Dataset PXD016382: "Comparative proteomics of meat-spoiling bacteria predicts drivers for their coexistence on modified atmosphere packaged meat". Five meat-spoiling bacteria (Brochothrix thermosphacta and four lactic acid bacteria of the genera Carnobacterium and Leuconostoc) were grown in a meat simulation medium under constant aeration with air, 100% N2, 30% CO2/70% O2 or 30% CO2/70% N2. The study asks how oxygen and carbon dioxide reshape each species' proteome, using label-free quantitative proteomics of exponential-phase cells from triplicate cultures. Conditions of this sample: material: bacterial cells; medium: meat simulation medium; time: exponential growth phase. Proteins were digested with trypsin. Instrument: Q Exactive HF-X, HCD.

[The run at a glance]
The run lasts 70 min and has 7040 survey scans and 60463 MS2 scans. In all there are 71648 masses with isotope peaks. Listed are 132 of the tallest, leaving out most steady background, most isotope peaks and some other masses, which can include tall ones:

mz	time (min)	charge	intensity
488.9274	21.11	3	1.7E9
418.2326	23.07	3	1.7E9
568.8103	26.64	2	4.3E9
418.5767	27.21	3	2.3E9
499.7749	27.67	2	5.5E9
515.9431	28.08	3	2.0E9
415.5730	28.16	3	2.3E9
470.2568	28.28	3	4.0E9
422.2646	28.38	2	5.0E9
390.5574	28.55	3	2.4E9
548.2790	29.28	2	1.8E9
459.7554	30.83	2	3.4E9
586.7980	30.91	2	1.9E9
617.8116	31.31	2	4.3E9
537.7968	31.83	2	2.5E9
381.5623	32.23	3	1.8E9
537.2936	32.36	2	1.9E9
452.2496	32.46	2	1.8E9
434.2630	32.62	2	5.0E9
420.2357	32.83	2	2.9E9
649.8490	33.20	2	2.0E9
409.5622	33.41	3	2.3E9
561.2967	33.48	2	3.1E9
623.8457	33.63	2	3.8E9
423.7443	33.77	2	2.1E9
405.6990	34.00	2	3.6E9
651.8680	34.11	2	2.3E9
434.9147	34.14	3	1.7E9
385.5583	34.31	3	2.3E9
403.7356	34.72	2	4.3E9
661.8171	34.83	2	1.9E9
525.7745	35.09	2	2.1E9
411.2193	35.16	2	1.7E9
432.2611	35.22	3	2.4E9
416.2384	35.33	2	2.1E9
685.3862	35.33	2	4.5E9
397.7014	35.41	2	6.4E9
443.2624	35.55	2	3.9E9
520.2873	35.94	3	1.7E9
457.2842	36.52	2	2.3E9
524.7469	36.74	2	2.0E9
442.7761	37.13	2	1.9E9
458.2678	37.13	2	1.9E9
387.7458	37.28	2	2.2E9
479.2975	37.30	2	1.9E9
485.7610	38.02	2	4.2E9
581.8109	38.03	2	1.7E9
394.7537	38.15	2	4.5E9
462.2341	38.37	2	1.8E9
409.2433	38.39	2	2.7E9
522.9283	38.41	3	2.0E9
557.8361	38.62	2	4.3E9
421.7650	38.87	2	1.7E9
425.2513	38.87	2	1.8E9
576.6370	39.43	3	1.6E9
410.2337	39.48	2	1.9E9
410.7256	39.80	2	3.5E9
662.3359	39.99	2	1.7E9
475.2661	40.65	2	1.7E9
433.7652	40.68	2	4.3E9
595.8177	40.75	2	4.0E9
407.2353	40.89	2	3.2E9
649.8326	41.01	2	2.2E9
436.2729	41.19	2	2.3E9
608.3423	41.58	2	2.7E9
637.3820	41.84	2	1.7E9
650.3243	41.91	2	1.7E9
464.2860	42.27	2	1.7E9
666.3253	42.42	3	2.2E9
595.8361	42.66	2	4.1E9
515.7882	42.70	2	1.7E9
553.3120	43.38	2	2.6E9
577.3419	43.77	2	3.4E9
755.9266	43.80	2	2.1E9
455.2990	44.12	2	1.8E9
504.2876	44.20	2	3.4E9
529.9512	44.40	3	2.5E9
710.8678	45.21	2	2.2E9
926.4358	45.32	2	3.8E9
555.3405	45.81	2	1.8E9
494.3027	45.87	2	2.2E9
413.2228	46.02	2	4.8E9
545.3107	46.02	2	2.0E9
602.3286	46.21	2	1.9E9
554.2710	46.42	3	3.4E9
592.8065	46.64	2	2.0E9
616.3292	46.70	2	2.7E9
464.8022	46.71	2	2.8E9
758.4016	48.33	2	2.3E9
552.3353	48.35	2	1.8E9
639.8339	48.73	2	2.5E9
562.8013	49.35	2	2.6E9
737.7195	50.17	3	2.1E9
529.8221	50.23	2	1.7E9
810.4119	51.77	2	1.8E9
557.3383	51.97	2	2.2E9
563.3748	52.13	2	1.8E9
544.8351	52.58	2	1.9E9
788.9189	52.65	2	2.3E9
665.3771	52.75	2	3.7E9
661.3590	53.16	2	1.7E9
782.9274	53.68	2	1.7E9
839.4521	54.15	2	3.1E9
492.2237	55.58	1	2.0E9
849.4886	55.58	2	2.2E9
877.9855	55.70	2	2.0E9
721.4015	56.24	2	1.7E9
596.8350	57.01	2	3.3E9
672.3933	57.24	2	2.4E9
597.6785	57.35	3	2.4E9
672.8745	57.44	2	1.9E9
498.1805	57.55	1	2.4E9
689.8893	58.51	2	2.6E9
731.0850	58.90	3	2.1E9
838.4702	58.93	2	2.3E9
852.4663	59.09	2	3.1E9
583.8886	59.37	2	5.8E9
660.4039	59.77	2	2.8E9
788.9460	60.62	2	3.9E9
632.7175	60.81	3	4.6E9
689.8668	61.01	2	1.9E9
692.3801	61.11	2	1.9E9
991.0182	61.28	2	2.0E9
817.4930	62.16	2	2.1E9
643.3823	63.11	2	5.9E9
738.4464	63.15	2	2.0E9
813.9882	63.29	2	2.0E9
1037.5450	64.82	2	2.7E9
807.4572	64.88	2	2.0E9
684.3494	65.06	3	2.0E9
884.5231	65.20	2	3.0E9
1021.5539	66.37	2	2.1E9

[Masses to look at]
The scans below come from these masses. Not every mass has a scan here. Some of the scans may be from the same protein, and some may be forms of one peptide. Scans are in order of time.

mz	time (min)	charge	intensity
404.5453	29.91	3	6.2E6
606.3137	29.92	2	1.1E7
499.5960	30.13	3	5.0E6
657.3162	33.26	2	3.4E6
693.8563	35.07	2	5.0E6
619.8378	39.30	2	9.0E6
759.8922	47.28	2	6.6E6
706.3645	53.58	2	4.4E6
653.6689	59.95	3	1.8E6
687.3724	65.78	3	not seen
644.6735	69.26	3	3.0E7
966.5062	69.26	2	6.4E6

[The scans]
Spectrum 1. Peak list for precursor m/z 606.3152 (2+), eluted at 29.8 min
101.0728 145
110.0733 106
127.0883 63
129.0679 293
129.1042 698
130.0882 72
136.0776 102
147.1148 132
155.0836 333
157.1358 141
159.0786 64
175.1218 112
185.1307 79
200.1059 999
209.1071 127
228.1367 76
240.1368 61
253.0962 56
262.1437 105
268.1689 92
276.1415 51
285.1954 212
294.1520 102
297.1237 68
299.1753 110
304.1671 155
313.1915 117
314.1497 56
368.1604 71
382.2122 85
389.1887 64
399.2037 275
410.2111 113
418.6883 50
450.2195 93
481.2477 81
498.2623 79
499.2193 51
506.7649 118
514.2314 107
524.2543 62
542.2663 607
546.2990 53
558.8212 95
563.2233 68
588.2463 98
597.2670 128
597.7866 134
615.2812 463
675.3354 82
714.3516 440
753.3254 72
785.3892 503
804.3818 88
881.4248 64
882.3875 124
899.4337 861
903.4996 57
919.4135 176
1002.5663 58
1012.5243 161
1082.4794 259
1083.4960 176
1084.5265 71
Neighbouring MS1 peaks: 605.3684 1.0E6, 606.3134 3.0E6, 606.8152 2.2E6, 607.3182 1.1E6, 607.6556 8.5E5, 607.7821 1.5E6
Leading candidate: GAALNAVTDHDK
Estimated confidence: very high
Ions assigned:
ion	m/z
a2+	101.0728
Imm-H	110.0733
b2+	129.0679
y1-H2O+	129.1042
y1-NH3+	130.0882
y1+	147.1148
int AL-CO	157.1358
int AL	185.1307
b3+	200.1059
int LN	228.1367
int DH	253.0962
y2+	262.1437
a4+	285.1954
int ALN	299.1753
b4+	313.1915
y3+	399.2037
b5-NH3+	410.2111
y8++	450.2195
b6-NH3+	481.2477
y9++	506.7649
y4+	514.2314
b11-H2O++	524.2543
y5-H2O+	597.2670
y5+	615.2812
y6+	714.3516
y7+	785.3892
y8-H2O+	881.4248
y8+	899.4337
y9+	1012.5243

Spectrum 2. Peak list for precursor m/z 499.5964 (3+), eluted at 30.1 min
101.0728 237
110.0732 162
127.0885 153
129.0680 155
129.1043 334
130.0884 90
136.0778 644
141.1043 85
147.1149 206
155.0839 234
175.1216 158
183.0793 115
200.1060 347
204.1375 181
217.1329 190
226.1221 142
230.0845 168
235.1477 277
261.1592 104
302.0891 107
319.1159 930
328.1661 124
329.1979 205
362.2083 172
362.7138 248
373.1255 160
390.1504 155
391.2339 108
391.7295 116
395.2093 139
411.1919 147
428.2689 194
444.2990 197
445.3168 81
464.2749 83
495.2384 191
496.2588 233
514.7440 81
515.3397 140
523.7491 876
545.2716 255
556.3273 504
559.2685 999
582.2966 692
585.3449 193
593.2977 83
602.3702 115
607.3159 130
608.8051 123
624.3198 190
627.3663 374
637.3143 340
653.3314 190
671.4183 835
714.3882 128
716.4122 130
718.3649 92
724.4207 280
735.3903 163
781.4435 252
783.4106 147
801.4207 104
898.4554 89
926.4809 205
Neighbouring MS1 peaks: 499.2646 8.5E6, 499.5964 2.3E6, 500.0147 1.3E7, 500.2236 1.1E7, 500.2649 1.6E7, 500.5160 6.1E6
Leading candidate: RLVTDESAQTGYR with an M+1 precursor
Estimated confidence: high
Ions assigned:
ion	m/z
Imm-Q	101.0728
b2-NH3++	127.0885
Imm-Y	136.0778
y1+	175.1216
y3+	395.2093
y4+	496.2588
b5+	585.3449
y5+	624.3198
b6+	714.3882
b7-H2O+	783.4106
b7+	801.4207

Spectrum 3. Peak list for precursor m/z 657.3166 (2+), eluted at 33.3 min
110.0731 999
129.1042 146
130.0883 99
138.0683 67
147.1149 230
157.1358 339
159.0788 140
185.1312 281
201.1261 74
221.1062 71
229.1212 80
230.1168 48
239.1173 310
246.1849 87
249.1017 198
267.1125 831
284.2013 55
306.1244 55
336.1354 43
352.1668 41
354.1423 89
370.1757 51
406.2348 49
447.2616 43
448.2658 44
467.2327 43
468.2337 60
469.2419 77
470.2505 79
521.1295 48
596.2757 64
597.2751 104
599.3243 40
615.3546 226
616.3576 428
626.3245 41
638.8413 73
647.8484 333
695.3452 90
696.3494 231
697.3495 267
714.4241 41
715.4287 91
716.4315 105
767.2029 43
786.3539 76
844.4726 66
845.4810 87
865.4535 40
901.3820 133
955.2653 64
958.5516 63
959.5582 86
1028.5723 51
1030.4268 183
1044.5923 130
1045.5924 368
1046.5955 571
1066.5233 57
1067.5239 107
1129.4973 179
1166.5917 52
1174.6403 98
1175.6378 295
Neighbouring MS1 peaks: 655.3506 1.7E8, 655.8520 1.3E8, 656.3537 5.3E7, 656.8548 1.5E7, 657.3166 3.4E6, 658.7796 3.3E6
Leading candidate: AIVEDC[+57.0215]GYTSAK
Estimated confidence: very high
Ions assigned:
ion	m/z
y1-H2O+	129.1042
y1-NH3+	130.0883
y1+	147.1149
a2+	157.1358
b2+	185.1312
y2-NH3+	201.1261
b3+	284.2013
y4+	406.2348
y6+	626.3245
y7+	786.3539
y8+	901.3820
y9+	1030.4268
y10+	1129.4973

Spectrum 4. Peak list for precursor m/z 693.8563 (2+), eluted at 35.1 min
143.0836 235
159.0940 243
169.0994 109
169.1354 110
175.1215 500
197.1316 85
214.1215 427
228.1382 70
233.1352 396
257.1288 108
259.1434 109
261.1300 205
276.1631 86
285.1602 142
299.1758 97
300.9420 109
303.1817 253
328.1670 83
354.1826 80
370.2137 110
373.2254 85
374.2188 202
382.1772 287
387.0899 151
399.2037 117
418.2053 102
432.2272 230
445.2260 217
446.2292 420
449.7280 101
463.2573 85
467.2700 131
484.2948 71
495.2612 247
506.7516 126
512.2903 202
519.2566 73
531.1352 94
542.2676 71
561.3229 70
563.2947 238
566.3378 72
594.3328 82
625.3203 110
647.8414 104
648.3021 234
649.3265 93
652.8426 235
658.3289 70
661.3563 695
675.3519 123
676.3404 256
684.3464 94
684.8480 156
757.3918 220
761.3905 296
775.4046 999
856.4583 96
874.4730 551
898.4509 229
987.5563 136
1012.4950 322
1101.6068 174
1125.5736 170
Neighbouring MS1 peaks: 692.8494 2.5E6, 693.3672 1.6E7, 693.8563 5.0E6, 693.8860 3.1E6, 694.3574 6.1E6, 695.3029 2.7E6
Leading candidate: M[+15.9949]ILNHLTDEQR with an M+1 precursor
Estimated confidence: very high
Ions assigned:
ion	m/z
y1+	175.1215
b2-CH4SO+	197.1316
a2+	233.1352
b2+	261.1300
y2+	303.1817
b3+	374.2188
y3+	432.2272
y7++	449.7280
y8++	506.7516
b9++	542.2676
b5-CH4SO+	561.3229
y9++	563.2947
b5+	625.3203
y5+	648.3021
p-CH4SO++	661.3563
p-H2O++	684.3464
p-NH3++	684.8480
y6+	761.3905
y7+	898.4509
y8+	1012.4950
y9+	1125.5736

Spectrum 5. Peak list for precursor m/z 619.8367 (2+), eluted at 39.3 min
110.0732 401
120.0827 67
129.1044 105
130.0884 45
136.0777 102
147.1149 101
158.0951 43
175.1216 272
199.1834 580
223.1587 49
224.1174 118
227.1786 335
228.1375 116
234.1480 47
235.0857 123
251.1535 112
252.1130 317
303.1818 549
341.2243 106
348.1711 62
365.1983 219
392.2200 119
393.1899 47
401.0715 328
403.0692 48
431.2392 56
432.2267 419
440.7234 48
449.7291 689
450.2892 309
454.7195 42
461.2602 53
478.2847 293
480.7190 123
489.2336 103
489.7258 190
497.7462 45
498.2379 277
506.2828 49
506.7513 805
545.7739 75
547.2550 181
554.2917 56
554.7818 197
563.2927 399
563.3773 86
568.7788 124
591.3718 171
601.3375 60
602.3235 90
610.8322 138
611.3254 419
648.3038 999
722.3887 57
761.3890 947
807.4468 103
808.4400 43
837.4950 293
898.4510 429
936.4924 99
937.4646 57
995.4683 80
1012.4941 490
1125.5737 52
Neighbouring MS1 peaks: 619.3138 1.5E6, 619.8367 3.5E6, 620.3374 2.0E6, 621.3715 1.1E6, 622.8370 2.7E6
Leading candidate: ILNHLTDEQR
Estimated confidence: very high
Ions assigned:
ion	m/z
Imm-H	110.0732
y1-NH3+	158.0951
y1+	175.1216
a2+	199.1834
int HL-CO	223.1587
int NH-CO	224.1174
b2+	227.1786
int LN	228.1375
int HL	251.1535
int NH	252.1130
y2+	303.1818
b3+	341.2243
int LNH	365.1983
y3+	432.2267
y7-H2O++	440.7234
y7++	449.7291
a4+	450.2892
b4-NH3+	461.2602
b4+	478.2847
y8-H2O++	497.7462
y8-NH3++	498.2379
y8++	506.7513
y4+	547.2550
y9-H2O++	554.2917
y9-NH3++	554.7818
y9++	563.2927
a5+	563.3773
b5+	591.3718
p-H2O++	610.8322
p-NH3++	611.3254
y5+	648.3038
y6+	761.3890
b7+	807.4468
y7+	898.4510
b8+	936.4924
y8-NH3+	995.4683
y8+	1012.4941
y9+	1125.5737

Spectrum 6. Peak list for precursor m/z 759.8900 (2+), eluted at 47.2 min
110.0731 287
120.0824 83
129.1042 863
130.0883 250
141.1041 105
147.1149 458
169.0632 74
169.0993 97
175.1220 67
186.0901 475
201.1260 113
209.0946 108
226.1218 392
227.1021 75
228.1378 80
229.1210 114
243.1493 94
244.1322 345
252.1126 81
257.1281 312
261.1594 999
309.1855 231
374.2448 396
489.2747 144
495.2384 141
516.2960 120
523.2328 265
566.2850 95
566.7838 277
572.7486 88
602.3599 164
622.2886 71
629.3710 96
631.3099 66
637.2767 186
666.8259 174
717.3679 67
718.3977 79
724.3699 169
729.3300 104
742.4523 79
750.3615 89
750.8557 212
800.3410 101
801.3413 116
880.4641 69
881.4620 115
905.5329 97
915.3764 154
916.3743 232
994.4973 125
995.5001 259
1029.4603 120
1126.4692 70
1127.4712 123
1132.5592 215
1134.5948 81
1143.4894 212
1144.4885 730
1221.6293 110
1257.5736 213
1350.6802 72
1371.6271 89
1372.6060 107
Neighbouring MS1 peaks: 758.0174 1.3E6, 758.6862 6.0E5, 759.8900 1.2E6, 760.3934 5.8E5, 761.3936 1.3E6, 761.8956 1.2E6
Leading candidate: APESNDYLLNINR
Estimated confidence: high
Ions assigned:
ion	m/z
a2+	141.1041
b2+	169.0993
y1+	175.1220
y4+	516.2960
y5+	629.3710
y11-H2O++	666.8259
y12++	724.3699
y6+	742.4523
y7+	905.5329
y9+	1134.5948
y10+	1221.6293
y11+	1350.6802

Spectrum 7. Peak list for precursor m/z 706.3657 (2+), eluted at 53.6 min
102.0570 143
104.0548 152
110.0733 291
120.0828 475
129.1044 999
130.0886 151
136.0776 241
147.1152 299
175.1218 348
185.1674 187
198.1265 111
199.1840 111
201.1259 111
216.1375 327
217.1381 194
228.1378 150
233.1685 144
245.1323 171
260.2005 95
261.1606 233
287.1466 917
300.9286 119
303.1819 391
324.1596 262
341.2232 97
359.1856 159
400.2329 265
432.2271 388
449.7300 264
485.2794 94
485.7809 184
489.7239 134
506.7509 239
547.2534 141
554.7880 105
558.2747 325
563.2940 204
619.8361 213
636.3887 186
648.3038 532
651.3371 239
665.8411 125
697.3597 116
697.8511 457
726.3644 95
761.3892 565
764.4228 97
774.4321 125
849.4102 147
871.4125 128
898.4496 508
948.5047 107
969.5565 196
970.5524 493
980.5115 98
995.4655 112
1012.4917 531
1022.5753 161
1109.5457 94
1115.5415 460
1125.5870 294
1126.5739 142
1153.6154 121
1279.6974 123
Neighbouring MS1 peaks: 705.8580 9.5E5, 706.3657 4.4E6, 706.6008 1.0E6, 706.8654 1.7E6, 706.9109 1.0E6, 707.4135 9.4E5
Relative to scan 5, the neutral mass is about 173.06 Da heavier. The peaks in common include that scan's y5+, y6+, y7+, y7++, y8+, y8++, y9+ and y9++. Moved by the same mass: that scan's b2+ to 400.2329 (b3+ here), b4+ to 651.3371 (b5+ here), b5+ to 764.4228 (b6+ here), b8+ to 1109.5457 (b9+ here).
Leading candidate: [+42.0106]-MILNHLTDEQR
Estimated confidence: very high
Ions assigned:
ion	m/z
Imm-E	102.0570
Imm-M	104.0548
Imm-H	110.0733
y1+	175.1218
int LN	228.1378
b2+	287.1466
y2+	303.1819
int ILN	341.2232
b3+	400.2329
y3+	432.2271
y7++	449.7300
y8++	506.7509
y4+	547.2534
y9++	563.2940
y10++	619.8361
y5+	648.3038
b5+	651.3371
p-H2O++	697.3597
p-NH3++	697.8511
y6+	761.3892
b6+	764.4228
y7+	898.4496
y8-NH3+	995.4655
y8+	1012.4917
b9+	1109.5457
y9+	1125.5870

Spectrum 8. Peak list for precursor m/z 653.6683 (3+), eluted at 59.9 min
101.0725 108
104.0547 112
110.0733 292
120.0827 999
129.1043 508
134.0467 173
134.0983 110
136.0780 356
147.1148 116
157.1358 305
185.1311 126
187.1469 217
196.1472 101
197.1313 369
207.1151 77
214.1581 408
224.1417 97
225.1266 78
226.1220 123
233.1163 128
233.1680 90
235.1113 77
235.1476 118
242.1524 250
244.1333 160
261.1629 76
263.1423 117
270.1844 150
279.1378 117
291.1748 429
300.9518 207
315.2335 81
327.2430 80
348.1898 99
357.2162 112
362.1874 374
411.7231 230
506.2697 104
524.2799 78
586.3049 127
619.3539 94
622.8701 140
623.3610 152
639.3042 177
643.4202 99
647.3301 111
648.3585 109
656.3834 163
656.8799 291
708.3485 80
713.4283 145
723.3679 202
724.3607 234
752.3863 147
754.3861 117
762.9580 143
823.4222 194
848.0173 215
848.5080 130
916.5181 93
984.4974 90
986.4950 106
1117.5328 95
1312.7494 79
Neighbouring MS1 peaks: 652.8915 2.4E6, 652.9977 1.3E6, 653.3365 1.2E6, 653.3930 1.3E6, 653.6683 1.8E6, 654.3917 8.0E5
Leading candidate: QLFTNHVMSFLDKYVD with an M+2 precursor
Estimated confidence: very high
Ions assigned:
ion	m/z
a1+	101.0725
Imm-M	104.0547
Imm-H	110.0733
Imm-F	120.0827
y1+	134.0467
Imm-Y	136.0780
int SF-CO	207.1151
a2+	214.1581
b2-H2O+	224.1417
b2-NH3+	225.1266
y2+	233.1163
int LF-CO	233.1680
int SF	235.1113
int YV-CO	235.1476
b2+	242.1524
int DK	244.1333
int LF	261.1629
int YV	263.1423
int LDK	357.2162
b6-H2O++	362.1874
b7-H2O++	411.7231
y4-H2O+	506.2697
y4+	524.2799
b5-H2O+	586.3049
y5+	639.3042
p-NH3+++	647.3301
b12-H2O++	708.3485
b6-H2O+	723.3679
b6-NH3+	724.3607
y6+	752.3863
b7-NH3+	823.4222
y8+	986.4950
y9+	1117.5328

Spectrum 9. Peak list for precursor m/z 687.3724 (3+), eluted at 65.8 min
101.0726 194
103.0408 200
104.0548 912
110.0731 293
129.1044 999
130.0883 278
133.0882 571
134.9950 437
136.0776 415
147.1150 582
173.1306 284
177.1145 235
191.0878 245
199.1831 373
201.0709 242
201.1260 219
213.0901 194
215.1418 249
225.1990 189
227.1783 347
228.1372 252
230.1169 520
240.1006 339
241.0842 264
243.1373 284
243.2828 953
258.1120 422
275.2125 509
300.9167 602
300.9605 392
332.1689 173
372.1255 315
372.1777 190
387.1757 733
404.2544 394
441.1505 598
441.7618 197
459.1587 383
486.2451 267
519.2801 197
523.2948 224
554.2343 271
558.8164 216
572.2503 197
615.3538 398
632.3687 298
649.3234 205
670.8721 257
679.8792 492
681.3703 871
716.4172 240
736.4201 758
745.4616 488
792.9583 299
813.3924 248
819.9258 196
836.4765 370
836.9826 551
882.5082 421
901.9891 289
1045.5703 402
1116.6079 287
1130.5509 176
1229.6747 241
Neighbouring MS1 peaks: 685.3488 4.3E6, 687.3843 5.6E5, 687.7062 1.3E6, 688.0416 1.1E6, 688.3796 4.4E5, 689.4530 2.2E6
Leading candidate: QEMSLIELAYHILDEKK
Estimated confidence: very high
Ions assigned:
ion	m/z
a1+	101.0726
Imm-M	104.0548
Imm-H	110.0731
y1-H2O+	129.1044
y1-NH3+	130.0883
Imm-Y	136.0776
y1+	147.1150
int SL-CO	173.1306
int LI-CO	199.1831
int SL	201.1260
int IE-CO	215.1418
int LI	227.1783
a2+	230.1169
b2-H2O+	240.1006
b2-NH3+	241.0842
int IE	243.1373
b2+	258.1120
y2+	275.2125
int MSL	332.1689
b3-NH3+	372.1255
y3+	404.2544
y7++	441.7618
b4-NH3+	459.1587
y4+	519.2801
y8++	523.2948
y9++	558.8164
b5-NH3+	572.2503
y10++	615.3538
y5+	632.3687
b11-H2O++	649.3234
y11-H2O++	670.8721
y11++	679.8792
p-H2O+++	681.3703
y12++	736.4201
y6+	745.4616
y13++	792.9583
b7-H2O+	813.3924
b14-H2O++	819.9258
y14++	836.4765
y14++ M+1	836.9826
y7+	882.5082
y15++	901.9891
y8+	1045.5703
y9+	1116.6079
y10+	1229.6747

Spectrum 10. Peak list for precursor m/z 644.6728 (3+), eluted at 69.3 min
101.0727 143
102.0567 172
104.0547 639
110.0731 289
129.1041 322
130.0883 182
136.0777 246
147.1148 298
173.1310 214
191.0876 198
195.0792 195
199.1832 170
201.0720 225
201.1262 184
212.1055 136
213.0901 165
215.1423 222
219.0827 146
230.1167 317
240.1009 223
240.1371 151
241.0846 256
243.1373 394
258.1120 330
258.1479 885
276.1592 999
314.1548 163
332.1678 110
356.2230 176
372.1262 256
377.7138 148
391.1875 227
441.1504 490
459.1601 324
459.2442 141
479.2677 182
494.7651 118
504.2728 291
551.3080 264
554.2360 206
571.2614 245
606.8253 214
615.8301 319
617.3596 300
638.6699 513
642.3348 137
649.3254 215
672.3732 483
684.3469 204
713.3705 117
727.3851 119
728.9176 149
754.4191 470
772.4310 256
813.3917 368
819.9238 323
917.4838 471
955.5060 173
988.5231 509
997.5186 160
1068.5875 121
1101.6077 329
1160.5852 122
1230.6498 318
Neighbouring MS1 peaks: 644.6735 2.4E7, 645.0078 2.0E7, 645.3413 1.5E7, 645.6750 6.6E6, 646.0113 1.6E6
Against scan 9, the neutral mass is about 128.10 Da lighter. Shared peaks include scan 9's b2+ and y1+. Shifted by that mass: that scan's y3+ to 276.1592 (y2+ here), y4+ to 391.1875 (y3+ here), y5+ to 504.2728 (y4+ here), y6+ to 617.3596 (y5+ here), y7+ to 754.4191 (y6+ here).
Leading candidate: QEMSLIELAYHILDEK
Estimated confidence: very high
Ions assigned:
ion	m/z
a1+	101.0727
Imm-E	102.0567
Imm-M	104.0547
Imm-H	110.0731
y1-H2O+	129.1041
y1-NH3+	130.0883
Imm-Y	136.0777
y1+	147.1148
int SL-CO	173.1310
int MS-CO	191.0876
int MS-H2O	201.0720
int SL	201.1262
int IE-CO	215.1423
int MS	219.0827
a2+	230.1167
b2-H2O+	240.1009
b2-NH3+	241.0846
int IE	243.1373
b2+	258.1120
y2-H2O+	258.1479
y2+	276.1592
int MSL-H2O	314.1548
int MSL	332.1678
int LIE	356.2230
b3-NH3+	372.1262
y6++	377.7138
y3+	391.1875
b4-NH3+	459.1601
y7++	459.2442
int HILD	479.2677
y8++	494.7651
y4+	504.2728
y9++	551.3080
b5-H2O+	571.2614
y10-H2O++	606.8253
y10++	615.8301
y5+	617.3596
p-H2O+++	638.6699
b11-H2O++	649.3254
y11++	672.3732
b6-H2O+	684.3469
y12++	728.9176
y6+	754.4191
y13++	772.4310
b7-H2O+	813.3917
b14-H2O++	819.9238
y7+	917.4838
y8+	988.5231
b9-H2O+	997.5186
y9+	1101.6077
b10-H2O+	1160.5852
y10+	1230.6498

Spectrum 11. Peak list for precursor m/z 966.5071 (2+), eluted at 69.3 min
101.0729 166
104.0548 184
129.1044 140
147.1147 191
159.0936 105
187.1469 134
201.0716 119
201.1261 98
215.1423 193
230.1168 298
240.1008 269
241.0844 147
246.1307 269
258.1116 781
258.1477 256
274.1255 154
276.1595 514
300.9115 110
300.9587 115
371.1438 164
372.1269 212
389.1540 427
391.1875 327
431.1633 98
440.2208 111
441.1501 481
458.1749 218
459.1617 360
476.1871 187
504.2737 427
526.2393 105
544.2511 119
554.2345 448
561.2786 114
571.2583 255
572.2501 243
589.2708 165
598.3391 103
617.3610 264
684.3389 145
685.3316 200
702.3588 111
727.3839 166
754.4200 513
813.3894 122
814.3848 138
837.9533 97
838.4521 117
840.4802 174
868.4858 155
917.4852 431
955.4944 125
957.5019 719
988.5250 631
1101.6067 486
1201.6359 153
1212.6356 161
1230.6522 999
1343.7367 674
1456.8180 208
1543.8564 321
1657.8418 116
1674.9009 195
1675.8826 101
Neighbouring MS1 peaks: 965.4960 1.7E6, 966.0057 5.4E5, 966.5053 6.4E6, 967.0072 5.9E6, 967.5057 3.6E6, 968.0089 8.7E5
Same neutral mass as scan 10, at another charge and at about the same time. Shared peaks include scan 10's y3+, y4+, y5+, y6+, y7+, y8+, y9+ and y10+.
Leading candidate: QEMSLIELAYHILDEK
Estimated confidence: very high
Ions assigned:
ion	m/z
a1+	101.0729
Imm-M	104.0548
y1-H2O+	129.1044
y1+	147.1147
int SL	201.1261
a2+	230.1168
b2-H2O+	240.1008
b2-NH3+	241.0844
b2+	258.1116
y2-H2O+	258.1477
y2+	276.1595
b3-H2O+	371.1438
b3-NH3+	372.1269
b3+	389.1540
y3+	391.1875
b4-H2O+	458.1749
b4-NH3+	459.1617
b4+	476.1871
y4+	504.2737
a5+	561.2786
b5-H2O+	571.2583
b5-NH3+	572.2501
b5+	589.2708
y5+	617.3610
b6-NH3+	685.3316
b6+	702.3588
y6+	754.4200
b7-H2O+	813.3894
y14++	837.9533
y14++ M+1	838.4521
y7+	917.4852
p-H2O++	957.5019
y8+	988.5250
y9+	1101.6067
y10-H2O+	1212.6356
y10+	1230.6522
y11+	1343.7367
y12+	1456.8180
y13+	1543.8564
y14+	1674.9009

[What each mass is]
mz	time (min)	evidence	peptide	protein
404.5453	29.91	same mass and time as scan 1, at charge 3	GAALNAVTDHDK	Protein-tyrosine-phosphatase (A0A291KH28)
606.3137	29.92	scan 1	GAALNAVTDHDK	Protein-tyrosine-phosphatase (A0A291KH28)
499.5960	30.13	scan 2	RLVTDESAQTGYR with an M+1 precursor	Protein-tyrosine-phosphatase (A0A291KH28)
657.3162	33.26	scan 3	AIVEDC[+57.0215]GYTSAK	Alpha/beta hydrolase (A0A1D2LPD7)
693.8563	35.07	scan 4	M[+15.9949]ILNHLTDEQR with an M+1 precursor	rpoE
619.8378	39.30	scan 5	ILNHLTDEQR	rpoE
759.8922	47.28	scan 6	APESNDYLLNINR	Protein-tyrosine-phosphatase (A0A291KH28)
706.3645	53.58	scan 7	[+42.0106]-MILNHLTDEQR	rpoE
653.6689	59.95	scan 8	QLFTNHVMSFLDKYVD with an M+2 precursor	Alpha/beta hydrolase (A0A1D2LPD7)
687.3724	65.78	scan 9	QEMSLIELAYHILDEKK	rpoE
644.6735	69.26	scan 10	QEMSLIELAYHILDEK	rpoE
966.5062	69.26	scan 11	QEMSLIELAYHILDEK	rpoE

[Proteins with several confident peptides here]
- Scans 1, 2 and 6: 3 peptides of Protein-tyrosine-phosphatase (CNY62_08335, A0A291KH28). These scans cover residues 44-55 and 114-139 of its 267 residues.
- Scans 3 and 8: 2 peptides of Alpha/beta hydrolase (CNY62_04730, A0A1D2LPD7). These scans cover residues 189-200 and 296-311 of its 311 residues.
- Scans 4, 5, 7, 9, 10 and 11: 4 peptides of Probable DNA-directed RNA polymerase subunit delta (rpoE, A0A1D2LST6). These scans cover residues 1-28 of its 168 residues.